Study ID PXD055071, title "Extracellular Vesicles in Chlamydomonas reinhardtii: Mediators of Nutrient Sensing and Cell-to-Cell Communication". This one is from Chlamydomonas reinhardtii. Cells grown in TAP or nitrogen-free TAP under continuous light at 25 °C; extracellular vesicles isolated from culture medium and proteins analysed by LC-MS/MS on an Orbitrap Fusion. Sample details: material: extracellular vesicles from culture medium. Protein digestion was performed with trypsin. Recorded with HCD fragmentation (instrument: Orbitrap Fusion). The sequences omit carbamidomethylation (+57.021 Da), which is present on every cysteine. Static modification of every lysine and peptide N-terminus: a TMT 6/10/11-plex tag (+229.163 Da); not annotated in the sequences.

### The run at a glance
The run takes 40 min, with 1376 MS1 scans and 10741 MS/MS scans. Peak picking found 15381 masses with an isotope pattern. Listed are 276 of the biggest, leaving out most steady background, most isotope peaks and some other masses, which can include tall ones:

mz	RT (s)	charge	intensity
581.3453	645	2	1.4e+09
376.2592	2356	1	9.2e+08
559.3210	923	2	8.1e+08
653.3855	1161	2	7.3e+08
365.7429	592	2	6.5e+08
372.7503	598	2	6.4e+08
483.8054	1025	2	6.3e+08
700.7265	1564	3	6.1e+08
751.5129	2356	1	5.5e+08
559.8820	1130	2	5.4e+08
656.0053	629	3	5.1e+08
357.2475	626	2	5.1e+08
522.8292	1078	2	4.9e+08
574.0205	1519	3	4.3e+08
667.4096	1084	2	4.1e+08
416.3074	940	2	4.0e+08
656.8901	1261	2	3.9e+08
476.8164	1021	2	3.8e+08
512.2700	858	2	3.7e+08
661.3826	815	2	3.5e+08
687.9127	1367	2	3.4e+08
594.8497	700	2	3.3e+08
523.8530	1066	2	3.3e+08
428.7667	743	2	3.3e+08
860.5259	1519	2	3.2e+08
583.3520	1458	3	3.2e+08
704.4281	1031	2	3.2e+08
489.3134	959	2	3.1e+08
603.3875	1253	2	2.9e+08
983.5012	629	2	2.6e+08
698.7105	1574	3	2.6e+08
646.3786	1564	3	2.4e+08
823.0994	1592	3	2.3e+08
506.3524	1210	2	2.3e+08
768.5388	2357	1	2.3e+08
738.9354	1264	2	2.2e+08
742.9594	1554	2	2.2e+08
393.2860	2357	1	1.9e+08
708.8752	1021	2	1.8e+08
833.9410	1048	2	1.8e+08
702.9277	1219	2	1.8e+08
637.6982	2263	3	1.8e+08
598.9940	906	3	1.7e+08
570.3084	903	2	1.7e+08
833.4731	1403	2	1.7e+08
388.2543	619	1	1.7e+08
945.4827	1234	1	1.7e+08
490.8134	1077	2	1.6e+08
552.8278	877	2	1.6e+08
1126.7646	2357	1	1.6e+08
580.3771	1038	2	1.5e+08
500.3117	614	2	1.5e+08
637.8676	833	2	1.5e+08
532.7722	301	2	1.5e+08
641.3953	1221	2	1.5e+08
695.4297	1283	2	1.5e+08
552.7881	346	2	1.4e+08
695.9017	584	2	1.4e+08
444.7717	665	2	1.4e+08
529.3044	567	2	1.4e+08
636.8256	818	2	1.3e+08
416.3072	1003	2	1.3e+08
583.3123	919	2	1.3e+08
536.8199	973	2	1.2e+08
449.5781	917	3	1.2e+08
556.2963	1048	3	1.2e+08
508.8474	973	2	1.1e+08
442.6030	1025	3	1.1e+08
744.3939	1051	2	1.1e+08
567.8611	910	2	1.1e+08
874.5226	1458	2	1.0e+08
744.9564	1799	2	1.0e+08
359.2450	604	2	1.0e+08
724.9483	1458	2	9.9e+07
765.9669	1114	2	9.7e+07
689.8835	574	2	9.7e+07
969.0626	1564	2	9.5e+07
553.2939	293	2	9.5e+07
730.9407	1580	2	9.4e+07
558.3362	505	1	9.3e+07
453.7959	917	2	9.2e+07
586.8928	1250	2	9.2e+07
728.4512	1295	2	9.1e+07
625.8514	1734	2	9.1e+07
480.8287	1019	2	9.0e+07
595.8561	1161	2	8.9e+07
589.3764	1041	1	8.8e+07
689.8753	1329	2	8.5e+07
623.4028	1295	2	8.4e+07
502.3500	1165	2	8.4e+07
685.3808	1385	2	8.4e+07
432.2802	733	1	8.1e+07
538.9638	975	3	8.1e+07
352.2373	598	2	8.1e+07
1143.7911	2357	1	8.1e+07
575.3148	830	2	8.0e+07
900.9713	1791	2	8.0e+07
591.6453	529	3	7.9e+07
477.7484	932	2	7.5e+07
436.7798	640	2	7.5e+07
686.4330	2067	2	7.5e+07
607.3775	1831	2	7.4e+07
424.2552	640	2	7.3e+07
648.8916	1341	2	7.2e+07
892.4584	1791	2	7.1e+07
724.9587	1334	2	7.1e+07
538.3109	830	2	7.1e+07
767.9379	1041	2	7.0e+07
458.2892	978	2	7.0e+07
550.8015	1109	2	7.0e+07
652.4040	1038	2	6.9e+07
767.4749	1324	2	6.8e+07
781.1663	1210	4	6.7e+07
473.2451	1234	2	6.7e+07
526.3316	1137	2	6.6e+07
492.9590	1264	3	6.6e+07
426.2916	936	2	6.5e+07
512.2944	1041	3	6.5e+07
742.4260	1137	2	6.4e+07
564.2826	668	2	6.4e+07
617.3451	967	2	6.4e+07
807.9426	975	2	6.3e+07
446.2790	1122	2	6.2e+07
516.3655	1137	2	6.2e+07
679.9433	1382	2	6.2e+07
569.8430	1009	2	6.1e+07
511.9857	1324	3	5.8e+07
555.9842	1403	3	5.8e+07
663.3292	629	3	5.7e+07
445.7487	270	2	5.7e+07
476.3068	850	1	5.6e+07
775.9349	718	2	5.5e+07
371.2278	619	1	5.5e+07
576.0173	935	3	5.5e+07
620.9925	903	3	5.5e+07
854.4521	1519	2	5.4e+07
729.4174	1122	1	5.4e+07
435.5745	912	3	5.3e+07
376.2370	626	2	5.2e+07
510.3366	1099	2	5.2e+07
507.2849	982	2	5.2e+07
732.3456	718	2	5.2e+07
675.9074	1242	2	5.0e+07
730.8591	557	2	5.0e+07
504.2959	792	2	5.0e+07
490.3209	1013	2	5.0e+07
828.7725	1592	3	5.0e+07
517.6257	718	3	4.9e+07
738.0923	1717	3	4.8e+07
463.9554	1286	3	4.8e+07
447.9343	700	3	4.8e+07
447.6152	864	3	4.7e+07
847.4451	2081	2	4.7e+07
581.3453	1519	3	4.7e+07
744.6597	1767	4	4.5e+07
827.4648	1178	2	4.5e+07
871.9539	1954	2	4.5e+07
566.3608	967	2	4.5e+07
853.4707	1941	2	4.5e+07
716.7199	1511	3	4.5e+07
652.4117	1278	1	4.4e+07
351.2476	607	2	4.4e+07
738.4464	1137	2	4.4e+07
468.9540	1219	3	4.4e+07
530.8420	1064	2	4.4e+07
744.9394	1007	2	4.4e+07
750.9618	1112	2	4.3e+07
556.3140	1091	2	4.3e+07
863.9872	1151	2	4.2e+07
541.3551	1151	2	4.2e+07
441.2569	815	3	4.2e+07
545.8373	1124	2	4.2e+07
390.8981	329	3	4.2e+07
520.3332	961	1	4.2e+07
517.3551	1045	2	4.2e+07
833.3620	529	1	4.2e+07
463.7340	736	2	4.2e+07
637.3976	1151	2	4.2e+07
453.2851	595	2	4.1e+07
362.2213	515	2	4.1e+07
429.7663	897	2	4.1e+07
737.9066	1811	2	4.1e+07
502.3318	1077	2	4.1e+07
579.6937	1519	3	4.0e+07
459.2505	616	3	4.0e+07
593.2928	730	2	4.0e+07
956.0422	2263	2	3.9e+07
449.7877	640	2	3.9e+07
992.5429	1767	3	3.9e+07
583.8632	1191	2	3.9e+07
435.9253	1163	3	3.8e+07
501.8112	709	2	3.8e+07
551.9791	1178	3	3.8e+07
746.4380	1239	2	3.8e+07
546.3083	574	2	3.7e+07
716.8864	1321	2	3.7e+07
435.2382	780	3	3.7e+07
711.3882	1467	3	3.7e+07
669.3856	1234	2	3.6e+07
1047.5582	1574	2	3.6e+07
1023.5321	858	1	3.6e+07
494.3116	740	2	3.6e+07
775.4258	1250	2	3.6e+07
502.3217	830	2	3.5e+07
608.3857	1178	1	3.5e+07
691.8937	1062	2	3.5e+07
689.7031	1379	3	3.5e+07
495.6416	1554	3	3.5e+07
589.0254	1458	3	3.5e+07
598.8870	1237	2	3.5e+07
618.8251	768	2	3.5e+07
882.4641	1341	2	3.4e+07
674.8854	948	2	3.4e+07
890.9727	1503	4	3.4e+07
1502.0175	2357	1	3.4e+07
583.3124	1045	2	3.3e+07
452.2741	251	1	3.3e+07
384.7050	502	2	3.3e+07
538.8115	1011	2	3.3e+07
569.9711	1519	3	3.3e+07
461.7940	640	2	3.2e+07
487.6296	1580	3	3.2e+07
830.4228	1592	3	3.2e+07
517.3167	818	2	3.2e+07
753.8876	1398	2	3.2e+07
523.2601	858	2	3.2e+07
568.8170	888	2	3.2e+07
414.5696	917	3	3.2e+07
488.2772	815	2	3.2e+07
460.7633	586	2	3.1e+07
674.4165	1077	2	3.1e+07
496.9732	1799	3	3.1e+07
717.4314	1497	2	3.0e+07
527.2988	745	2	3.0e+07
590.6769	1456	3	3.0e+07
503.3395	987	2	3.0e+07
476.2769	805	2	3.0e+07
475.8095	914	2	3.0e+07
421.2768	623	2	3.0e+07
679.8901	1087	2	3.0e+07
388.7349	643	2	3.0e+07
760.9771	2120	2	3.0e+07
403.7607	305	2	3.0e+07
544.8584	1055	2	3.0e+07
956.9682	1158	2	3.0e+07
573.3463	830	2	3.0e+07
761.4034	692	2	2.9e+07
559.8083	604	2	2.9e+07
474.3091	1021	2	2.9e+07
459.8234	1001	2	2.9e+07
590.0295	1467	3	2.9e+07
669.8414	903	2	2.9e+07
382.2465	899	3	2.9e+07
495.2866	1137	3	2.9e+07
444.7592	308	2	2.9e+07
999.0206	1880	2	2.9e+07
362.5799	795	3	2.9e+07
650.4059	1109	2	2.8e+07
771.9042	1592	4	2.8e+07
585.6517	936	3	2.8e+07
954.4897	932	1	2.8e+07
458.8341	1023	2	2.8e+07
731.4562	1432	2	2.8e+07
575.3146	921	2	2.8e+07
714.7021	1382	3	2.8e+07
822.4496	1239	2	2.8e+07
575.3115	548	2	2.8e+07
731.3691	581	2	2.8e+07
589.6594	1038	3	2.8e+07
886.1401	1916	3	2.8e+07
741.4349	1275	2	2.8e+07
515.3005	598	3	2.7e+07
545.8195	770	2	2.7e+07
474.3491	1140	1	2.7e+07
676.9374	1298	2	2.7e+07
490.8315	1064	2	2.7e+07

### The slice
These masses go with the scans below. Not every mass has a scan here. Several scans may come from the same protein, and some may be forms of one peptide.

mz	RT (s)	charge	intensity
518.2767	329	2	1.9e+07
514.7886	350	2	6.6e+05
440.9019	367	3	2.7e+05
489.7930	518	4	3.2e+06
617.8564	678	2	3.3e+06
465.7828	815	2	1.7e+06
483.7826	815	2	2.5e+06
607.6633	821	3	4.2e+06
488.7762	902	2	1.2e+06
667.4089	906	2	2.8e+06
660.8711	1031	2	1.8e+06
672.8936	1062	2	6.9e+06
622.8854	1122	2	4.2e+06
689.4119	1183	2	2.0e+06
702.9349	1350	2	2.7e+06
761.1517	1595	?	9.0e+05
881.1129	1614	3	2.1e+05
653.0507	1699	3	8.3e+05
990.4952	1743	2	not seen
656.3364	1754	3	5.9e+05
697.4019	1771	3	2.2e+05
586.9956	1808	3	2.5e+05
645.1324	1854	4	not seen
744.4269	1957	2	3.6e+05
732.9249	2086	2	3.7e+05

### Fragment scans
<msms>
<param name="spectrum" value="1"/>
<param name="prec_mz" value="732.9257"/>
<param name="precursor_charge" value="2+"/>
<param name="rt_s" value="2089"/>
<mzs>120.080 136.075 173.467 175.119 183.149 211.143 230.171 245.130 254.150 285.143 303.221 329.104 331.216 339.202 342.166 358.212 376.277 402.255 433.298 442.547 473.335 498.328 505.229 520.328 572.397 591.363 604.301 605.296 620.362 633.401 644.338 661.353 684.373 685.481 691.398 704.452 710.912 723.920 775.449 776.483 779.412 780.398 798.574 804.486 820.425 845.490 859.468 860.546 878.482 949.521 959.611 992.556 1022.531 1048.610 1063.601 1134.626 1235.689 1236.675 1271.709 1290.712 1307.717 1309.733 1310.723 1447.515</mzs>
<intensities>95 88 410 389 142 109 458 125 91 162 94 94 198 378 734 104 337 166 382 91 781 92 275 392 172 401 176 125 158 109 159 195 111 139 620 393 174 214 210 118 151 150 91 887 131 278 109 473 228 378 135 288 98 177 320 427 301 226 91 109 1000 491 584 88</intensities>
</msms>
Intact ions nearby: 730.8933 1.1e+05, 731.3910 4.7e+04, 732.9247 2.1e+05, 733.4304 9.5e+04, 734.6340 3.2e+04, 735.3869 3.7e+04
Annotated peaks: y1+ = 175.119; y7+ = 845.490; y8+ = 992.556; y9+ = 1063.601; y10+ = 1134.626; b1+ = 331.216; b2+ = 402.255; b4+ = 620.362; b5+ = 691.398; b6+ = 804.486; b8+ = 1048.610; b10+ = 1290.712; y5-NH3+ = 644.338; a1+ = 303.221; a6+ = 776.483; precursor-H2O++ = 723.920; internal LPF = 358.212; F immonium = 120.080; intact tag = 230.171
Interpretation: TAAFALPFLER (prob. 0.99)

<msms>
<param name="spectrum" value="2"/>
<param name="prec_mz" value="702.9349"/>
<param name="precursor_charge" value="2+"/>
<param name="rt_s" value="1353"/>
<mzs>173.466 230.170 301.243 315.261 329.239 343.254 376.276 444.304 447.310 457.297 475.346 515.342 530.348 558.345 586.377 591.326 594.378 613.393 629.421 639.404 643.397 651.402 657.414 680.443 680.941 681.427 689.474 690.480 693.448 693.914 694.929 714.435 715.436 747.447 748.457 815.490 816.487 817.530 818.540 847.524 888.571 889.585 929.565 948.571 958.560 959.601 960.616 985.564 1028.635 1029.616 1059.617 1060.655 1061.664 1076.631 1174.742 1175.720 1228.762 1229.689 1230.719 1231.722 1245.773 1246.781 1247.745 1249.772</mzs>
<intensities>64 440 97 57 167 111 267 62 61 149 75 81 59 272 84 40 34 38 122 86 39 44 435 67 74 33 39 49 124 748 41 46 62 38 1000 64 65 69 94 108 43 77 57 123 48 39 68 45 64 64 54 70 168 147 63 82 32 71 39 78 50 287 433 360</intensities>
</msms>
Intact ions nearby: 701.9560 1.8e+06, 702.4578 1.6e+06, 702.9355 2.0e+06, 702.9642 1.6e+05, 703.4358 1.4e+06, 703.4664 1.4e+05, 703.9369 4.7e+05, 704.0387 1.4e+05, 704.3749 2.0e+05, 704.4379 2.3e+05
Annotated peaks: y1+ = 376.276; y2+ = 447.310; y3+ = 594.378; y4+ = 651.402; y5+ = 748.457; y6+ = 847.524; y7+ = 948.571; y8+ = 1076.631; b1+ = 329.239; b2+ = 457.297; b3+ = 558.345; b4+ = 657.414; b7+ = 958.560; b4-H2O+ = 639.404; a1+ = 301.243; a3+ = 530.348; a4+ = 629.421; intact tag = 230.170
Interpretation: VQTVPGFAK (prob. 0.99)
Apparently also in the isolation window: LTAAGATIVK, charge 2, m/z 701.96; its peaks: b2+ = 444.304; y2+ = 475.346; b3+ = 515.342; b4+ = 586.377; b5+ = 643.397; y4+ = 689.474; b6+ = 714.435; y6+ = 817.530; y7+ = 888.571; y9+ = 1060.655

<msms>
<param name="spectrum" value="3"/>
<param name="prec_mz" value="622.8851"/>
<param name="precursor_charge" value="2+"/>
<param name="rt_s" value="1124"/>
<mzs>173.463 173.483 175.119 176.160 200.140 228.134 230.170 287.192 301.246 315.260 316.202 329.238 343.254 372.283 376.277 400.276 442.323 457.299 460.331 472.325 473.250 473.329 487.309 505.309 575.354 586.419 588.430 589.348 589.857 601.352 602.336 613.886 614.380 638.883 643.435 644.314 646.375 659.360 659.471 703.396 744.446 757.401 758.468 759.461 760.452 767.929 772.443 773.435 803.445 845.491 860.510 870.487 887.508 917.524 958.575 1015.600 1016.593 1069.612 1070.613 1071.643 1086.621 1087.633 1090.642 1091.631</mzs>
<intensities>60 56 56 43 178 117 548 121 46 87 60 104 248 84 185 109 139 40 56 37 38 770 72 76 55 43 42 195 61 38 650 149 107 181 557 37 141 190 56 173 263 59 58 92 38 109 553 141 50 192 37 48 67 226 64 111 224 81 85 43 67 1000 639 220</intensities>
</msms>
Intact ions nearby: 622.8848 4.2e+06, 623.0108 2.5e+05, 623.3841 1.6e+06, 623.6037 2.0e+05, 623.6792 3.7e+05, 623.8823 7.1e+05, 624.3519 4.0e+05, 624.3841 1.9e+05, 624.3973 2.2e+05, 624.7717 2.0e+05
Annotated peaks: y1+ = 376.277; y2+ = 473.329; y3+ = 586.419; y4+ = 643.435; y5+ = 758.468; y6+ = 845.491; y7+ = 958.575; b1+ = 287.192; b2+ = 400.276; b3+ = 487.309; b4+ = 602.336; b5+ = 659.360; b6+ = 772.443; a2+ = 372.283; a6+ = 744.446; precursor-H2O++ = 613.886; intact tag = 230.170
Interpretation: GLSDGLPK (prob. 0.99)

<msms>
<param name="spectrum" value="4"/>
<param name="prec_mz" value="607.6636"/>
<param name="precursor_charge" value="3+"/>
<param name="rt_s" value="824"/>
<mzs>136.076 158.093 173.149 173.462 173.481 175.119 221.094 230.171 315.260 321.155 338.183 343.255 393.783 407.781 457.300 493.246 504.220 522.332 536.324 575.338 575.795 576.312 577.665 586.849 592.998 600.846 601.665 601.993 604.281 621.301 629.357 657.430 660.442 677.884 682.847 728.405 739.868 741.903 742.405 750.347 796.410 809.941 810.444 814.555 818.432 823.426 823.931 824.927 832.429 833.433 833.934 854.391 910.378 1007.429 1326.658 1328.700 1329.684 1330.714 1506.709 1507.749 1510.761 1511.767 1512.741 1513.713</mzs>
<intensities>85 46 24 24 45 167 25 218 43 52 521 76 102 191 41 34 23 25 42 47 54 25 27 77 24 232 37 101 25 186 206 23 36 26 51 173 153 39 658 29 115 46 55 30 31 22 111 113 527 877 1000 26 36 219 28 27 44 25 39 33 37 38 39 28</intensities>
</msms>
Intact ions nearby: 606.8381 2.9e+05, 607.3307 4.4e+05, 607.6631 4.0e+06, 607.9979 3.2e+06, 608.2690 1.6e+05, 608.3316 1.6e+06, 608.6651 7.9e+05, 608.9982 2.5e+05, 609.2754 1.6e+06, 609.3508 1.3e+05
Annotated peaks: y1+ = 175.119; y2+ = 338.183; y5+ = 621.301; y6+ = 750.347; y7+ = 910.378; y8+ = 1007.429; y8++ = 504.220; y9++ = 682.847; y10++ = 739.868; b1+ = 343.255; b2+ = 457.300; b3+ = 814.555; b3++ = 407.781; b5++ = 536.324; b6++ = 600.846; b7++ = 629.357; b8++ = 677.884; b9++ = 742.405; b10++ = 823.931; y1-NH3+ = 158.093; y2-NH3+ = 321.155; y5-NH3+ = 604.281; a1+ = 315.260; precursor-H2O+++ = 601.665; precursor-NH3+++ = 601.993; Y immonium = 136.076; intact tag = 230.171
Interpretation: LNKPCEGPEYR (prob. 0.99)

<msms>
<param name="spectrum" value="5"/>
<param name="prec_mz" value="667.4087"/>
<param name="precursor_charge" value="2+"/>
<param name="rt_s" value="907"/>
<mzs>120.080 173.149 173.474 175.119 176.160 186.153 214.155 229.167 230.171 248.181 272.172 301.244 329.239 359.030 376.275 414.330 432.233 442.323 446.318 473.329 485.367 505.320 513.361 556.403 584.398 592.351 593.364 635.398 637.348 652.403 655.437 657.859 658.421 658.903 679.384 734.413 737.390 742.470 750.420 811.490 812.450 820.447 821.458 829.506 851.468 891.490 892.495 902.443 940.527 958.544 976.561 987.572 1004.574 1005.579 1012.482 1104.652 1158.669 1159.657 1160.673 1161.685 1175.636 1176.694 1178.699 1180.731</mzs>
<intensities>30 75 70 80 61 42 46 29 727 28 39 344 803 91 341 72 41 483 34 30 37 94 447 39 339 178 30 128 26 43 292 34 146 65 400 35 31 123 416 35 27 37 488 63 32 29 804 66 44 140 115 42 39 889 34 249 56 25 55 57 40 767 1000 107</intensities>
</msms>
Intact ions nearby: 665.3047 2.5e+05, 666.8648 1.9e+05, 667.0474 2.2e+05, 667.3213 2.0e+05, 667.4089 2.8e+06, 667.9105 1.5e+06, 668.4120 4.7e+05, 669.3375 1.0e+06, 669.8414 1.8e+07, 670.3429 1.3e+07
Annotated peaks: y1+ = 376.275; y2+ = 505.320; y3+ = 592.351; y4+ = 679.384; y5+ = 750.420; y6+ = 821.458; y7+ = 892.495; y8+ = 1005.579; b1+ = 329.239; b2+ = 442.323; b3+ = 513.361; b4+ = 584.398; b5+ = 655.437; b6+ = 742.470; b7+ = 829.506; b8+ = 958.544; y8-H2O+ = 987.572; b7-H2O+ = 811.490; b8-H2O+ = 940.527; a1+ = 301.244; a2+ = 414.330; a3+ = 485.367; a4+ = 556.403; intact tag = 230.171
Interpretation: VIAAASSEK (prob. 0.99)

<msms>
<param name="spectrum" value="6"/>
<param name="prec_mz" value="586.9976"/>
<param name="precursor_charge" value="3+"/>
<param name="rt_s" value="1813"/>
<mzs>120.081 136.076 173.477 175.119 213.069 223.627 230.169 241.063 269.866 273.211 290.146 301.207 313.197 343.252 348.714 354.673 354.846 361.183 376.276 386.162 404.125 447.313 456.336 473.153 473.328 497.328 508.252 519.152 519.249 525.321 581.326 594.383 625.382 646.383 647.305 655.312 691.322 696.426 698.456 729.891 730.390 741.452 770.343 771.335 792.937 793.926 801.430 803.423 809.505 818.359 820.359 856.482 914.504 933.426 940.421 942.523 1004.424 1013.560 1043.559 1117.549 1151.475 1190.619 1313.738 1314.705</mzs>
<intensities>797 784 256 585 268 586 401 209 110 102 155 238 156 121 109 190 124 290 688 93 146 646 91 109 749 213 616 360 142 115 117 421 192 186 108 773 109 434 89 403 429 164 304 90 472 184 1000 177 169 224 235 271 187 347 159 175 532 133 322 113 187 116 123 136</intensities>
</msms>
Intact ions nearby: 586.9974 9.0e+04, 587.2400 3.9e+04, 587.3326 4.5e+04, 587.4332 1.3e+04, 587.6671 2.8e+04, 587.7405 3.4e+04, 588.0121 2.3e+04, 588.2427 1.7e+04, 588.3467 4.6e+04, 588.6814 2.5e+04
Annotated peaks: y1+ = 175.119; y2+ = 290.146; y3++ = 223.627; y5++ = 354.673; y12++ = 729.891; b1+ = 301.207; b3+ = 497.328; b4+ = 625.382; b5+ = 696.426; b6+ = 809.505; b10+ = 1313.738; b12++ = 792.937; y5-NH3+ = 691.322; y6-NH3+ = 820.359; y7-NH3+ = 933.426; y9-NH3+ = 1117.549; a1+ = 273.211; precursor-NH3+++ = 581.326; F immonium = 120.081; intact tag = 230.169; y12++ iso1 = 730.390
Interpretation: APVQALLEFDRDR (prob. 0.99)

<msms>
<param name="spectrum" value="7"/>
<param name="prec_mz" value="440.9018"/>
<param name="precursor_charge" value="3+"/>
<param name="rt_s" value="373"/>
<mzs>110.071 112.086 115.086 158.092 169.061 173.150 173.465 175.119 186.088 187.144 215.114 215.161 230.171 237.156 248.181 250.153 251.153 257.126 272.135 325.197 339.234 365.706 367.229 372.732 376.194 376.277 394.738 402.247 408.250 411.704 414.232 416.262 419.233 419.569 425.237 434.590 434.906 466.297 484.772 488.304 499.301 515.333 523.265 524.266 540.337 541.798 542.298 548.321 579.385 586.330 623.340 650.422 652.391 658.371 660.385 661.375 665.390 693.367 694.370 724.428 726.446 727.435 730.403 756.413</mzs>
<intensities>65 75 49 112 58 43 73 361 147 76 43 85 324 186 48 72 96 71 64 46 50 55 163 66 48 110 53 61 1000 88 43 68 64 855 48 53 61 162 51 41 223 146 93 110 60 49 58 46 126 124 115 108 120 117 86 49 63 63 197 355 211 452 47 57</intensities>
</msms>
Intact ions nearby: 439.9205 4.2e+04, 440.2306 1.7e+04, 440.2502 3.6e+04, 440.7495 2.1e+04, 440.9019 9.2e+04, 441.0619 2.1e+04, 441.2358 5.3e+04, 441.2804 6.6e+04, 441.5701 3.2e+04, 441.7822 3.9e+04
Annotated peaks: y1+ = 175.119; y3+ = 402.247; y4+ = 499.301; y4++ = 250.153; y5+ = 586.330; b2++ = 251.153; b5++ = 411.704; y1-NH3+ = 158.092; y2-NH3+ = 272.135; precursor-CH4SO+++ = 419.569; R-NH3 immonium = 112.086; intact tag = 230.171
Interpretation: RDM[Oxidation]SSPLNR (prob. 0.99)

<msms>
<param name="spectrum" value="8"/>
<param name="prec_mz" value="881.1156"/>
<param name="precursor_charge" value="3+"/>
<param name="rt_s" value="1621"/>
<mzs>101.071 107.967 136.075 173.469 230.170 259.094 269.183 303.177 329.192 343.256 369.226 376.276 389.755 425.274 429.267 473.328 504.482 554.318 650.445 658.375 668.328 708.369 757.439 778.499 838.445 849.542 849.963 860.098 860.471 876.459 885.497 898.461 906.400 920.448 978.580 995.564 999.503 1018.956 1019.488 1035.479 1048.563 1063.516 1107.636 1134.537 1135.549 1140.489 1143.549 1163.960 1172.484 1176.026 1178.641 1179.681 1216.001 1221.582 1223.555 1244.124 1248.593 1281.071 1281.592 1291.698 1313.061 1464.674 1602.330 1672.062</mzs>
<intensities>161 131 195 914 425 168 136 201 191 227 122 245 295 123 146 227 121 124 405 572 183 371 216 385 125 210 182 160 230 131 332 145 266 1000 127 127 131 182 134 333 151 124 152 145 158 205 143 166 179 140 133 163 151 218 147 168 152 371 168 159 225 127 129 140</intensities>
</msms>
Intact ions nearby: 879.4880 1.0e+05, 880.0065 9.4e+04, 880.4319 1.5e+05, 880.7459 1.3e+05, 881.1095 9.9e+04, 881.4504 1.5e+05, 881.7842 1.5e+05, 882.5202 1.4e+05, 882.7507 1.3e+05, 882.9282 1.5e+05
Annotated peaks: y2+ = 303.177; y5+ = 708.369; y7+ = 920.448; y8+ = 1035.479; y9+ = 1134.537; y10+ = 1221.582; b1+ = 343.256; b4+ = 650.445; b5+ = 778.499; b6+ = 849.542; b7+ = 978.580; b8+ = 1107.636; b9+ = 1178.641; internal PLQAEE = 668.328; Q immonium = 101.071; Y immonium = 136.075; intact tag = 230.170; y9+ iso1 = 1135.549
Interpretation: LPPLQAEEAGGQSVDPDLYEQR (prob. 0.99)

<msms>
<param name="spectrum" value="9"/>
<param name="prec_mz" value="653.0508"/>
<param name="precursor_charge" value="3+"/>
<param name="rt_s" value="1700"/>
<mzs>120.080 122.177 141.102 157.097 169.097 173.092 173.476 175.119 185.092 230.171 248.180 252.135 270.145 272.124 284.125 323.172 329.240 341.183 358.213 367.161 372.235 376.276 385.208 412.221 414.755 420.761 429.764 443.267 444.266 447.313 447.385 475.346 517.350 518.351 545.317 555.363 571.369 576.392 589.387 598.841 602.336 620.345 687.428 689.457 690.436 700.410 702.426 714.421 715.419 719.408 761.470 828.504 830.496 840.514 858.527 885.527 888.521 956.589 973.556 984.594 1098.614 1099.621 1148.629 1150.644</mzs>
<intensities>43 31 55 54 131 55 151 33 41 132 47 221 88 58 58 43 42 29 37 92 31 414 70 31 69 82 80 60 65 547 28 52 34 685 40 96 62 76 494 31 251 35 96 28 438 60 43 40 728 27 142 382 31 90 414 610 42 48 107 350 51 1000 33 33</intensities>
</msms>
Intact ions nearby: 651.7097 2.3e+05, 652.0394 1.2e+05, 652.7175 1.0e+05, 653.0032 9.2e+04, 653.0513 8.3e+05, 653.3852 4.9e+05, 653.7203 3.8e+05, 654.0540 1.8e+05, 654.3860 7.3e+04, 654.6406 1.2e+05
Annotated peaks: y1+ = 376.276; y2+ = 447.313; y3+ = 518.351; y4+ = 589.387; y5+ = 690.436; y6+ = 761.470; y7+ = 858.527; y7++ = 429.764; y8+ = 973.556; b1+ = 329.240; b2+ = 444.266; b3+ = 545.317; b4+ = 602.336; b5+ = 715.419; b6+ = 828.504; b7+ = 885.527; b8+ = 984.594; b9+ = 1099.621; y6-H2O++ = 372.235; y7-H2O+ = 840.514; y7-H2O++ = 420.761; a5+ = 687.428; internal PA-CO = 141.102; internal GV = 157.097; internal PA = 169.097; internal AT = 173.092; internal PAT-H2O = 252.135; internal PAT = 270.145; internal GVD = 272.124; internal DPA = 284.125; internal PATA = 341.183; internal LGVD = 385.208; internal PATAA = 412.221; intact tag = 230.171
Interpretation: VDTGILGVDPATAAAK (prob. 0.99)

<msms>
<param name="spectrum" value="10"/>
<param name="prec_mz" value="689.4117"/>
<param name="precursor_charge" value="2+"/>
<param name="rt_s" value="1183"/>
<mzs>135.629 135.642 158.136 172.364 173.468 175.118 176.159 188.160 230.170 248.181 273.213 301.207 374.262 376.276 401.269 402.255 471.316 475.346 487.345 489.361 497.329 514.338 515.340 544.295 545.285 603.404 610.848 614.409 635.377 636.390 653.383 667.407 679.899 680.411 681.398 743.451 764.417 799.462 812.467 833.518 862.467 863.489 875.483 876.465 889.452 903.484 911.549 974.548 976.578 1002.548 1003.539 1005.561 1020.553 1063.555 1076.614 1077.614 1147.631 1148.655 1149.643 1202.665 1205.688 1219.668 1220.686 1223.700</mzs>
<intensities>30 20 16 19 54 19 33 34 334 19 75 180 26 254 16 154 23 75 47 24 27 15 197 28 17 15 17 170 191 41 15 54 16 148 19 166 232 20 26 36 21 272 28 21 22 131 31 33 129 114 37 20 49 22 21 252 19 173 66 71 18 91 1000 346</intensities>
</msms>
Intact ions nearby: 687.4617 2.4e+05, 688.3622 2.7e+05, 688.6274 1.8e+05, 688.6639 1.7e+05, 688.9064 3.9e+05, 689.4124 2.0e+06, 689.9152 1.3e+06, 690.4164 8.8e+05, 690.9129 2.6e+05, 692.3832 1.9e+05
Annotated peaks: y1+ = 376.276; y2+ = 475.346; y3+ = 635.377; y4+ = 764.417; y5+ = 863.489; y6+ = 976.578; y7+ = 1077.614; b1+ = 301.207; b2+ = 402.255; b3+ = 515.340; b4+ = 614.409; b5+ = 743.451; b6+ = 903.484; b7+ = 1002.548; b3-H2O+ = 497.329; a1+ = 273.213; a2+ = 374.262; a3+ = 487.345; a6+ = 875.483; precursor-H2O++ = 680.411; intact tag = 230.170
Interpretation: ATIVECVK (prob. 0.99)

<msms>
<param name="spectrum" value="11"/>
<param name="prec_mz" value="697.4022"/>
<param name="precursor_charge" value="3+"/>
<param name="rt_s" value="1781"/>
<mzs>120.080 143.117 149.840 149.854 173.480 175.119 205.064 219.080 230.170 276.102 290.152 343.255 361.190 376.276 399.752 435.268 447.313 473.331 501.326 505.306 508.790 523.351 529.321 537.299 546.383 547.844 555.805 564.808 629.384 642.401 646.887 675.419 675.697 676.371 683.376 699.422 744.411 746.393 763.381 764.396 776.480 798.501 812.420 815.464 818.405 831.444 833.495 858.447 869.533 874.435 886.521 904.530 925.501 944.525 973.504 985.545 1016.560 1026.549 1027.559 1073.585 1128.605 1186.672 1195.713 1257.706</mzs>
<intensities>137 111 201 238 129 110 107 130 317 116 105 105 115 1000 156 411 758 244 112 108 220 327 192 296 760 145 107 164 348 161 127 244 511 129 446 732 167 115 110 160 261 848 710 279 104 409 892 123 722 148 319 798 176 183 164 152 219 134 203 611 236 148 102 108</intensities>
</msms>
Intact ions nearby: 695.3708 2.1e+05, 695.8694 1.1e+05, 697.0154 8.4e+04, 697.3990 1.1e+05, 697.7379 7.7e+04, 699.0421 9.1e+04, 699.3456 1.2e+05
Annotated peaks: y1+ = 376.276; y2+ = 447.313; y3+ = 546.383; y4+ = 675.419; y5+ = 776.480; y6+ = 833.495; y7+ = 904.530; b1+ = 343.255; b3+ = 529.321; b4+ = 642.401; b5+ = 699.422; b6+ = 798.501; b7+ = 869.533; b8+ = 1016.560; b9+ = 1073.585; b10+ = 1186.672; b11+ = 1257.706; y7-H2O+ = 886.521; a3+ = 501.326; internal M[Oxidation]G = 205.064; internal AM[Oxidation] = 219.080; internal AM[Oxidation]G = 276.102; intact tag = 230.170
Interpretation: LADIGVAM[Oxidation]GIAGTEVAK (prob. 0.99)

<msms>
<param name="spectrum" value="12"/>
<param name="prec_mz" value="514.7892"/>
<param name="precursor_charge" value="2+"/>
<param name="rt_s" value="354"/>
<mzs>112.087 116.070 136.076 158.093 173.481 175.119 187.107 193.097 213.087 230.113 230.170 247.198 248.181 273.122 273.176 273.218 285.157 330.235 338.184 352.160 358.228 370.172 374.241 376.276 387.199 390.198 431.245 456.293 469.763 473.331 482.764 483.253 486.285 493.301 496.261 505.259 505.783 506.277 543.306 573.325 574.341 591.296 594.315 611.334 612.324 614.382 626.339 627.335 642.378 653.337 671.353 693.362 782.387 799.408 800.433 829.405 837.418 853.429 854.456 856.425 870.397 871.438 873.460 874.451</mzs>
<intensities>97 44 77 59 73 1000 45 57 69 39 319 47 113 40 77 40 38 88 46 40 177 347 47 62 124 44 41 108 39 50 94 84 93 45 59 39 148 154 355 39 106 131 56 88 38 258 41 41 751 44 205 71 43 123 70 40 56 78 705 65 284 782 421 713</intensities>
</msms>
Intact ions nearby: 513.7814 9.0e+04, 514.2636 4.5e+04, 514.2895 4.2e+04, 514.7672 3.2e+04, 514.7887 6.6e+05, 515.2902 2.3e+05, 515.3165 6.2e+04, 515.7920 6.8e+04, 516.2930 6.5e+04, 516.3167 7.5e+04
Annotated peaks: y1+ = 175.119; y3+ = 387.199; y6+ = 671.353; b1+ = 358.228; b2+ = 486.285; b3+ = 543.306; b4+ = 642.378; b6+ = 854.456; y1-NH3+ = 158.093; y2-NH3+ = 273.122; y3-NH3+ = 370.172; y6-H2O+ = 653.337; b6-NH3+ = 837.418; a1+ = 330.235; a4+ = 614.382; precursor-H2O++ = 505.783; precursor-NH3++ = 506.277; internal PD = 213.087; internal QGV = 285.157; R-NH3 immonium = 112.087; intact tag = 230.170
Interpretation: QQGVPDR (prob. 0.80)

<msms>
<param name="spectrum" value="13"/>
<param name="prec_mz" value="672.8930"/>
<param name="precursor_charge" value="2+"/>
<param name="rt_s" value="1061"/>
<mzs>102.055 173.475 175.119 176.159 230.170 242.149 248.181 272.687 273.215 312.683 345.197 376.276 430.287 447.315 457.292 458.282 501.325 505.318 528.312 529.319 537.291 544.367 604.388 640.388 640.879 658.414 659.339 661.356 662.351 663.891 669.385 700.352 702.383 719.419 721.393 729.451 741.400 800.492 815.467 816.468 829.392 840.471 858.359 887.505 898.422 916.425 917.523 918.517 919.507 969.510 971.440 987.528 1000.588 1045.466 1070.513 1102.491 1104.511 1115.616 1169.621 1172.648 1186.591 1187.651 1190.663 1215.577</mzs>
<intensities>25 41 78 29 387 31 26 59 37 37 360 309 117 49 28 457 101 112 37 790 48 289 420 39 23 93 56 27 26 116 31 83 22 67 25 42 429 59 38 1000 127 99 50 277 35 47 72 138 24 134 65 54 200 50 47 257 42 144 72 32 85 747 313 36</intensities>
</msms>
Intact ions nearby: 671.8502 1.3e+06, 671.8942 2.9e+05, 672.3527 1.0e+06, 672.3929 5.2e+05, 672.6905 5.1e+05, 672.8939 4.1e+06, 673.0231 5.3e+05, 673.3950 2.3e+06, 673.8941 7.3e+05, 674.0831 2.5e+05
Annotated peaks: y1+ = 376.276; y2+ = 505.318; y3+ = 604.388; y4+ = 719.419; y5+ = 816.468; y6+ = 887.505; y7+ = 1000.588; b1+ = 345.197; b2+ = 458.282; b3+ = 529.319; b5+ = 741.400; b6+ = 840.471; b7+ = 969.510; y4-NH3+ = 702.383; a2+ = 430.287; a3+ = 501.325; precursor-H2O++ = 663.891; E immonium = 102.055; intact tag = 230.170
Interpretation: DLAPDVEK (prob. 0.99)

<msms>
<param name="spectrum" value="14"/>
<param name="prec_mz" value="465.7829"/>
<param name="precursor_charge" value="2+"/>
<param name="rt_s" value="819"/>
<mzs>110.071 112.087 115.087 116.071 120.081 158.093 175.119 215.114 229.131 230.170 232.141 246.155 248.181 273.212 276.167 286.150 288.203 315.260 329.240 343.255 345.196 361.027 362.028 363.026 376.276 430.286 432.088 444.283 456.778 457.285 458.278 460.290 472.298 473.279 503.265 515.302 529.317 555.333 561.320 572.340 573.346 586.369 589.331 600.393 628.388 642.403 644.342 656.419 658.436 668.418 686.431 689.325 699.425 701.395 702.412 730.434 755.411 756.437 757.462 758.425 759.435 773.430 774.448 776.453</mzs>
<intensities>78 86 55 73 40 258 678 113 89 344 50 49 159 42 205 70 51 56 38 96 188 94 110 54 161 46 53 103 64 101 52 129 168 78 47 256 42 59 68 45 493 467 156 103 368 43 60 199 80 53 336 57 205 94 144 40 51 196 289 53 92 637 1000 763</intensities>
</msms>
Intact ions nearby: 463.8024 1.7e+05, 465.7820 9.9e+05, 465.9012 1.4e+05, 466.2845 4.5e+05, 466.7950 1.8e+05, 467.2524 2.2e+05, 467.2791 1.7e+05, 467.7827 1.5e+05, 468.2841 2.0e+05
Annotated peaks: y1+ = 175.119; y2+ = 232.141; y5+ = 473.279; y6+ = 586.369; b1+ = 345.196; b2+ = 458.278; b3+ = 515.302; b4+ = 628.388; b5+ = 699.425; b6+ = 756.437; y1-NH3+ = 158.093; y2-NH3+ = 215.114; y3-NH3+ = 286.150; a2+ = 430.286; a4+ = 600.393; precursor-H2O++ = 456.778; R-NH3 immonium = 112.087; intact tag = 230.170
Interpretation: DLGLAGR (prob. 0.90); else DIGIAGR (prob. 0.10)
I/L variants: identical fragment masses.

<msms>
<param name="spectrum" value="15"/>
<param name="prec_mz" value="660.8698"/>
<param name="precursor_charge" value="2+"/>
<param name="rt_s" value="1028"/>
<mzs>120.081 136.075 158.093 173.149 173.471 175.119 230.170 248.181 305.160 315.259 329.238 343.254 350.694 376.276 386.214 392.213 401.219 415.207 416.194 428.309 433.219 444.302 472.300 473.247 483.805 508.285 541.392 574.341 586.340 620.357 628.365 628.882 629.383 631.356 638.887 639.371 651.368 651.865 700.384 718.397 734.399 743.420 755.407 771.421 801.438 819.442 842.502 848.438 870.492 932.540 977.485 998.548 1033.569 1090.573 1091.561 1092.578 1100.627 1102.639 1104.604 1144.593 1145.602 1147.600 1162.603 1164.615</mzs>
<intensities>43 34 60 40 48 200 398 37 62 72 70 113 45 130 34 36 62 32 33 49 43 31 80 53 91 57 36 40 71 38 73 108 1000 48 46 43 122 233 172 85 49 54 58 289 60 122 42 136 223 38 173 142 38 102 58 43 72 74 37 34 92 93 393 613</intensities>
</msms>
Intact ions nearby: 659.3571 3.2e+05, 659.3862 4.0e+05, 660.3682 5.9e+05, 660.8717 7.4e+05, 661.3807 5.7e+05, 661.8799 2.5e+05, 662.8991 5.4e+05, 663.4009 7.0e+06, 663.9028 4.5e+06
Annotated peaks: y1+ = 175.119; y5+ = 620.357; y6+ = 734.399; y7+ = 848.438; y8+ = 977.485; b1+ = 343.254; b2+ = 472.300; b3+ = 586.340; b4+ = 700.384; b5+ = 771.421; b6+ = 870.492; b7+ = 998.548; b8+ = 1145.602; y1-NH3+ = 158.093; y2-NH3+ = 305.160; y3-NH3+ = 433.219; a1+ = 315.259; a2+ = 444.302; precursor-H2O++ = 651.368; precursor-NH3++ = 651.865; F immonium = 120.081; intact tag = 230.170
Interpretation: LENNAVQFR isolated at M+1 (prob. 0.99)

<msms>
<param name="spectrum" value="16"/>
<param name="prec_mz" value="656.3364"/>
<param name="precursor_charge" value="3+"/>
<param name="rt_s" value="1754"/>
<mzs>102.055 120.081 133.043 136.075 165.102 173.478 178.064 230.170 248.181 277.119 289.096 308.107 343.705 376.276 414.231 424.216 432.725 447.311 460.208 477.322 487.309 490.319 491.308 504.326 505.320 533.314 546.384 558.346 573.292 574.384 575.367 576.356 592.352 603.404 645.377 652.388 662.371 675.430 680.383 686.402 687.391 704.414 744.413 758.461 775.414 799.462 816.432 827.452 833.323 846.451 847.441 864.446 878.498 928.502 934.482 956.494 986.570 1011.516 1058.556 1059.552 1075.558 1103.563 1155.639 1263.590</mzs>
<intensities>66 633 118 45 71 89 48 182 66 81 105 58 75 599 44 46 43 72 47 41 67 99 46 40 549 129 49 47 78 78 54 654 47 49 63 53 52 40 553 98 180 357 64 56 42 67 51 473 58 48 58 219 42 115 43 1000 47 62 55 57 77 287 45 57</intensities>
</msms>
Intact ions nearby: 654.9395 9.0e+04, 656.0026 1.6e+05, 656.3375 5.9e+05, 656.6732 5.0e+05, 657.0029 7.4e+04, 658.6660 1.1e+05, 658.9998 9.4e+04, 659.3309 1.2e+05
Annotated peaks: y1+ = 376.276; y2+ = 505.320; y3+ = 576.356; y4+ = 704.414; y5+ = 864.446; y5++ = 432.725; y6+ = 1011.516; b3+ = 533.314; b4+ = 680.383; b5+ = 827.452; b6+ = 956.494; b7+ = 1103.563; b8+ = 1263.590; y2-H2O+ = 487.309; y3-H2O+ = 558.346; y4-H2O+ = 686.402; y4-NH3+ = 687.391; y4-H2O++ = 343.705; y5-NH3++ = 424.216; b4-H2O+ = 662.371; a4+ = 652.388; a5+ = 799.462; a6+ = 928.502; internal FE = 277.119; internal CQ = 289.096; internal FC = 308.107; E immonium = 102.055; F immonium = 120.081; C(cam) immonium = 133.043; intact tag = 230.170
Interpretation: TTTFFEFCQAEK (prob. 0.99)
Apparently also in the isolation window: VSAASLLDVSTTTDK, charge 3, m/z 656.04; its peaks: y3+ = 592.352; b5+ = 645.377; b6+ = 758.461; b8+ = 986.570

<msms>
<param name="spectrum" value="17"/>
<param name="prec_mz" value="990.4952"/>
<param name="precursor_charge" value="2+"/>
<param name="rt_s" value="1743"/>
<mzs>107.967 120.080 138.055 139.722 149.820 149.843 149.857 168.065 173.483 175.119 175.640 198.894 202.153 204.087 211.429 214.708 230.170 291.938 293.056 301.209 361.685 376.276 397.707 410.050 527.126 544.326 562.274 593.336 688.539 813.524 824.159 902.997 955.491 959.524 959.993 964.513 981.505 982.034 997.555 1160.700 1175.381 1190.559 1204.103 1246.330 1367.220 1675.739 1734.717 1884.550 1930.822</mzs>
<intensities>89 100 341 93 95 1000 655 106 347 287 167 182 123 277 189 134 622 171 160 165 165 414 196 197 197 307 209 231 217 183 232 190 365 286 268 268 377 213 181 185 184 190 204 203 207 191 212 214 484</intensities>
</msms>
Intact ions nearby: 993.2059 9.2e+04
Annotated peaks: none
Interpretation: no reliable match

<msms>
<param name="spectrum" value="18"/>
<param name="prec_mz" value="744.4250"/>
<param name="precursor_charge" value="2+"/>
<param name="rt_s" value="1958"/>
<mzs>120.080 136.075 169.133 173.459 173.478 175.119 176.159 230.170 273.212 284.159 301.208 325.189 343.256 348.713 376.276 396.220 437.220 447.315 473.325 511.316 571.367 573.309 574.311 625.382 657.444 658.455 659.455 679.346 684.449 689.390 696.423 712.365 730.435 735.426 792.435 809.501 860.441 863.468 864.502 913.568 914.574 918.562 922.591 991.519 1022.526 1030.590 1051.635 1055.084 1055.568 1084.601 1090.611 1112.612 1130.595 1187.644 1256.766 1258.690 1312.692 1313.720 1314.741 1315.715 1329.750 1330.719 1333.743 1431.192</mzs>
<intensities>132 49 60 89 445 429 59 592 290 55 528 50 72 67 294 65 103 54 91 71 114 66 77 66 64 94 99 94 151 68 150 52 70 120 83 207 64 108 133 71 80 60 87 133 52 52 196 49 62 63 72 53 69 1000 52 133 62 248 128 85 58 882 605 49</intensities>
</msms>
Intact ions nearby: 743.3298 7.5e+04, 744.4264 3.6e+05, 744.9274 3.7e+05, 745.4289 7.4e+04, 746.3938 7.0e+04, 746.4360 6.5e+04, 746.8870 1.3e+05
Against scan 6, the neutral mass is about 271.14 Da lighter. Shared peaks include that scan's b1+, b4+, b5+, b6+, b10+ and y1+.
Annotated peaks: y1+ = 175.119; y3+ = 437.220; y5+ = 679.346; y6+ = 792.435; y7+ = 863.468; y8+ = 991.519; y10+ = 1187.644; b1+ = 301.208; b4+ = 625.382; b5+ = 696.423; b6+ = 809.501; b7+ = 922.591; b8+ = 1051.635; b10+ = 1313.720; a1+ = 273.212; precursor-H2O++ = 735.426; internal PVQ = 325.189; F immonium = 120.080; intact tag = 230.170
Interpretation: APVQALLEFDR (prob. 0.99)

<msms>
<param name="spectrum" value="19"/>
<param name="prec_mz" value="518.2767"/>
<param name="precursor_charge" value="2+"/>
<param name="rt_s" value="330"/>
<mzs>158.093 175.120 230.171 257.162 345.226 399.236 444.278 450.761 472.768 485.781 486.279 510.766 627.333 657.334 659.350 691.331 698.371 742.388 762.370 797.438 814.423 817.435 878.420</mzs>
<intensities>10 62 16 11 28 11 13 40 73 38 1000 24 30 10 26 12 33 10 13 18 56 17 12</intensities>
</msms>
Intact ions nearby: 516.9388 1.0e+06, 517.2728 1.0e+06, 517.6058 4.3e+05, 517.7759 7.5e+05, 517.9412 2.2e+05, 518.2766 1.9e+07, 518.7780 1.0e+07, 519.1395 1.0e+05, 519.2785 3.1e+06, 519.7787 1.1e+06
Annotated peaks: y1+ = 175.120; y3+ = 345.226; y6+ = 659.350; b4+ = 691.331; b5+ = 762.370; y1-NH3+ = 158.093; y2-NH3+ = 257.162; b4-CH4SO+ = 627.333; b5-CH4SO+ = 698.371; b6-CH4SO+ = 797.438; precursor-CH4SO++ = 486.279; intact tag = 230.171
Interpretation: M[Oxidation]ANEAVR (prob. 0.90)

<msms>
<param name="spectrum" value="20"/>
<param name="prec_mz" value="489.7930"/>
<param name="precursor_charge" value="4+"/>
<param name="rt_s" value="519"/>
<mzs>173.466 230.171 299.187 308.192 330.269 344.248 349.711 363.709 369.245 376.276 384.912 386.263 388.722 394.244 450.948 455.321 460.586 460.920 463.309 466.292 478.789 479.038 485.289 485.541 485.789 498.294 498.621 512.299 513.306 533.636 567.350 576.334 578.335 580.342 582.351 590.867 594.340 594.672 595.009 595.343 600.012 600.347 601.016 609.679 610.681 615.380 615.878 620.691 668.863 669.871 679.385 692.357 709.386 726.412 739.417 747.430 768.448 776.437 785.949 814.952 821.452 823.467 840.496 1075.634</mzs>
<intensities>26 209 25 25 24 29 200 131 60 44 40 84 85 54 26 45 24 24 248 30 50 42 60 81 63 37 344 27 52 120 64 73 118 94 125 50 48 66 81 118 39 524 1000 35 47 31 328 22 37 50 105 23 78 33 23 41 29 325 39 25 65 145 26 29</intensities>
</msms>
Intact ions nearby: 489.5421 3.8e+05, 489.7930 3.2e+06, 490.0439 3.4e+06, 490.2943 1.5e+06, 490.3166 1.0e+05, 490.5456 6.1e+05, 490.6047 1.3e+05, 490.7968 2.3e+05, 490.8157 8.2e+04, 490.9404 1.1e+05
Annotated peaks: y1+ = 376.276; y2+ = 463.309; y3+ = 578.335; y4+ = 679.385; y5+ = 776.437; y5++ = 388.722; y6++ = 567.350; y7++ = 615.878; y10++ = 785.949; b3++ = 299.187; b4+ = 726.412; b4++ = 363.709; b5+ = 823.467; b6++ = 590.867; b6+++ = 394.244; b9++ = 747.430; b9+++ = 498.621; b3-NH3+ = 580.342; b4-NH3+ = 709.386; b6-NH3++ = 582.351; precursor-H2O++++ = 485.289; precursor-NH3++++ = 485.541; internal PK = 455.321; internal PKPTD = 768.448; intact tag = 230.171; precursor-NH3++++ iso1 = 485.789
Interpretation: RPNEPKPTDSK (prob. 0.99)

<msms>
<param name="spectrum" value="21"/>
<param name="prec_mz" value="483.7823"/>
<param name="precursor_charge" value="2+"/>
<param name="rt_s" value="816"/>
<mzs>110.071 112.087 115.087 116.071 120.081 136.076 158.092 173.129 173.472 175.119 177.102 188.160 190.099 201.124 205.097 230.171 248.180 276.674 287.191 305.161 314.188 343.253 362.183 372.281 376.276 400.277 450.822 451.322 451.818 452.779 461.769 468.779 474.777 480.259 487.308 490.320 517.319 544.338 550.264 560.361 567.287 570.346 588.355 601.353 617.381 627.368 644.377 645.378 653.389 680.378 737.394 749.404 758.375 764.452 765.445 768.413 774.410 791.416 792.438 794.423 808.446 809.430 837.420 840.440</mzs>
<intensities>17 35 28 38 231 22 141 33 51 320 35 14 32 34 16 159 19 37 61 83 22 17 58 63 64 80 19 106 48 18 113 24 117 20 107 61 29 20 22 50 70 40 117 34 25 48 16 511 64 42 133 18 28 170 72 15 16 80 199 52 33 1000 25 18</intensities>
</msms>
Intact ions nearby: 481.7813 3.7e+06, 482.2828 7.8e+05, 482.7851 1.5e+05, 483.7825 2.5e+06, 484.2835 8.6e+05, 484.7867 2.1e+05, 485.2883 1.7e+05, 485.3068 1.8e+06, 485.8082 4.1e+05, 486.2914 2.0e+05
Annotated peaks: y1+ = 175.119; y4+ = 480.259; y5+ = 567.287; y6+ = 680.378; b1+ = 287.191; b2+ = 400.277; b3+ = 487.308; b4+ = 588.355; b5+ = 645.378; b6+ = 792.438; y1-NH3+ = 158.092; y2-NH3+ = 305.161; y3-NH3+ = 362.183; y5-NH3+ = 550.264; b4-H2O+ = 570.346; b5-H2O+ = 627.368; a2+ = 372.281; a4+ = 560.361; a5+ = 617.381; a6+ = 764.452; precursor-H2O++ = 474.777; internal IS-CO = 173.129; internal GF-CO = 177.102; internal IS = 201.124; internal GF = 205.097; R-NH3 immonium = 112.087; F immonium = 120.081; intact tag = 230.171
Interpretation: GISTGFR (prob. 0.99)

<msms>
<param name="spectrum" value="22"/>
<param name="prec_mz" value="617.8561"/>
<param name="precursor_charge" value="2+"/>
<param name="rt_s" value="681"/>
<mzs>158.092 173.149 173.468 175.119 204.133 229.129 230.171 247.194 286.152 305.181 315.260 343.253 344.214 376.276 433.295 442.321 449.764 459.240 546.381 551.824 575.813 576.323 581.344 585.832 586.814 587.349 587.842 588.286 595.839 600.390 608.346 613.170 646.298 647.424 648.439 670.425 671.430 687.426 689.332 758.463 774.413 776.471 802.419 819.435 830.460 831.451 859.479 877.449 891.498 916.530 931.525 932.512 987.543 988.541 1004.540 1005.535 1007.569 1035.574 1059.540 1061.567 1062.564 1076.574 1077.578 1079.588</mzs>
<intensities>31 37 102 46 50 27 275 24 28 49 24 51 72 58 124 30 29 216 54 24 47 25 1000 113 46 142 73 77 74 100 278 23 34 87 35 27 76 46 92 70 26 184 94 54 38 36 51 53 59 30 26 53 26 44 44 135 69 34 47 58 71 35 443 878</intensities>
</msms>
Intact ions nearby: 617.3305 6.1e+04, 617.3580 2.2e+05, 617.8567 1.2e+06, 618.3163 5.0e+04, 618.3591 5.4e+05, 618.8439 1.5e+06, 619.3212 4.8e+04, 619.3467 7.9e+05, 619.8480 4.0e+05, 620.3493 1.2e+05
Annotated peaks: y1+ = 376.276; y2+ = 433.295; y3+ = 546.381; y4+ = 647.424; y5+ = 776.471; y6+ = 891.498; b1+ = 344.214; b2+ = 459.240; b3+ = 588.286; b4+ = 689.332; b5+ = 802.419; y5-H2O+ = 758.463; intact tag = 230.171
Interpretation: NDETLGK (prob. 0.99)

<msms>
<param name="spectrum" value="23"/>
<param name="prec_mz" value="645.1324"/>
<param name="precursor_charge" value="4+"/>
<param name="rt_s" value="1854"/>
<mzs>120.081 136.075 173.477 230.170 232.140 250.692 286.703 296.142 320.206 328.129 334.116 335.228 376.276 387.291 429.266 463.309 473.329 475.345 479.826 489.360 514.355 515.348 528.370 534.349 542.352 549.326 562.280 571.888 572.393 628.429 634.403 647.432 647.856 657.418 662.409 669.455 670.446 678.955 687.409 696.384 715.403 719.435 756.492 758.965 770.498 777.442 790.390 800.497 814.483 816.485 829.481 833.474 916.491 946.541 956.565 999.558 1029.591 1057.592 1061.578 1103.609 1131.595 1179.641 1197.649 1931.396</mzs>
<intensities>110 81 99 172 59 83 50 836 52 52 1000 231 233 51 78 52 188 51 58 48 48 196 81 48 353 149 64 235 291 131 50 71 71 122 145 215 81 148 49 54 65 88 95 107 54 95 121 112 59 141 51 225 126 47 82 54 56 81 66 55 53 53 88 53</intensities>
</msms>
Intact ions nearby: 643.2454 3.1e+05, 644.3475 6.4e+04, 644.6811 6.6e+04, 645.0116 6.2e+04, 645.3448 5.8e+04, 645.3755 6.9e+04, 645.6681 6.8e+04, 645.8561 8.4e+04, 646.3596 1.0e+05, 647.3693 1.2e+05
Annotated peaks: y1+ = 376.276; y2+ = 473.329; y4++ = 479.826; y5++ = 515.348; y6++ = 571.888; y7++ = 628.429; y8++ = 678.955; y9++ = 758.965; y10++ = 816.485; b3+ = 549.326; b4+ = 662.409; b5+ = 719.435; b6+ = 833.474; b8+ = 1061.578; y8-NH3++ = 670.446; Y immonium = 136.075; intact tag = 230.170; y6++ iso1 = 572.393
Interpretation: GYVLGNLDCTIIAQKPK (prob. 0.99)

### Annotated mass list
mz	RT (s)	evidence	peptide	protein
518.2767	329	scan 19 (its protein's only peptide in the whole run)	M[Oxidation]ANEAVR	Histone H2B (A8JCT1) (rests on one peptide)
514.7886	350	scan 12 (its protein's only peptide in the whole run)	QQGVPDR (uncertain)	PDS, if the peptide is right (rests on one peptide)
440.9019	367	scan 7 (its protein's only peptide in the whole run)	RDM[Oxidation]SSPLNR	UBCX (rests on one peptide)
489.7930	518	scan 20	RPNEPKPTDSK	TRAF3-interacting protein 1 (A8JBY2)
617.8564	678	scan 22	NDETLGK	TRAF3-interacting protein 1 (A8JBY2)
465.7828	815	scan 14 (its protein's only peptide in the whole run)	DLGLAGR	Probable M18 family aminopeptidase 2 (A0A2K3DA52) (rests on one peptide)
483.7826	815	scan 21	GISTGFR	CR057 protein (Q84X74)
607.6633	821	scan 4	LNKPCEGPEYR	PAS domain-containing protein (A0A2K3DGM5)
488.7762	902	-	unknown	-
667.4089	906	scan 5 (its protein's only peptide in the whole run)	VIAAASSEK	Bardet-Biedl syndrome 9 (A0A2K3DU50) (rests on one peptide)
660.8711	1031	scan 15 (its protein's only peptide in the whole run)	LENNAVQFR isolated at M+1	Bardet-Biedl syndrome 9 (A0A2K3DU50) (rests on one peptide)
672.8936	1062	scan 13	DLAPDVEK	AP-1 complex subunit gamma (A0A2K3CVC5)
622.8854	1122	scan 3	GLSDGLPK	CR057 protein (Q84X74)
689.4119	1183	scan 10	ATIVECVK	AP-1 complex subunit gamma (A0A2K3CVC5)
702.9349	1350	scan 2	VQTVPGFAK	CR057 protein (Q84X74)
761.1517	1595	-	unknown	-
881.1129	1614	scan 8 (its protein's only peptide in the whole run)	LPPLQAEEAGGQSVDPDLYEQR	CCAAT-binding factor domain-containing protein (A0A2K3DBU2) (rests on one peptide)
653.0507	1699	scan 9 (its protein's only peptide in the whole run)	VDTGILGVDPATAAAK	STA6 (rests on one peptide)
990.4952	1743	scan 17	unknown	-
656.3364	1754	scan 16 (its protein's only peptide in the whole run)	TTTFFEFCQAEK	ATP-dependent RNA helicase (A0A2K3DIM4) (rests on one peptide)
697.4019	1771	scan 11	LADIGVAM[Oxidation]GIAGTEVAK	P-type Ca(2+) transporter (A0A2K3DSH1)
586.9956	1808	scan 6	APVQALLEFDRDR	P-type Ca(2+) transporter (A0A2K3DSH1)
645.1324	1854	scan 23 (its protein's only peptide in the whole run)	GYVLGNLDCTIIAQKPK	2-C-methyl-D-erythritol 2,4-cyclodiphosphate synthase (A8IJL3) (rests on one peptide)
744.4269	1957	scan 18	APVQALLEFDR	P-type Ca(2+) transporter (A0A2K3DSH1)
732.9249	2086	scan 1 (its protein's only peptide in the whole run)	TAAFALPFLER	DEAD-box ATP-dependent RNA helicase 28 (A0A2K3D959) (rests on one peptide)

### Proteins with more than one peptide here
- Scans 2, 3 and 21: 3 peptides of CR057 protein (CHLRE_03g172300v5, Q84X74). These scans cover residues 99-105 and 187-203 of its 351 residues.
- Scans 5 and 15: 2 peptides of Bardet-Biedl syndrome 9 (CHLRE_04g219700v5, A0A2K3DU50). These scans cover residues 229-237 and 756-764 of its 1100 residues.
- Scans 6, 11 and 18: 3 peptides of P-type Ca(2+) transporter (CHLRE_05g242350v5, A0A2K3DSH1). These scans cover residues 495-507 and 739-755 of its 1064 residues.
- Scans 10 and 13: 2 peptides of AP-1 complex subunit gamma (CHLRE_16g676650v5, A0A2K3CVC5). These scans cover residues 136-143 and 347-354 of its 876 residues.
- Scans 20 and 22: 2 peptides of TRAF3-interacting protein 1 (CHLRE_11g467739v5, A8JBY2). These scans cover residues 295-305 and 495-501 of its 510 residues.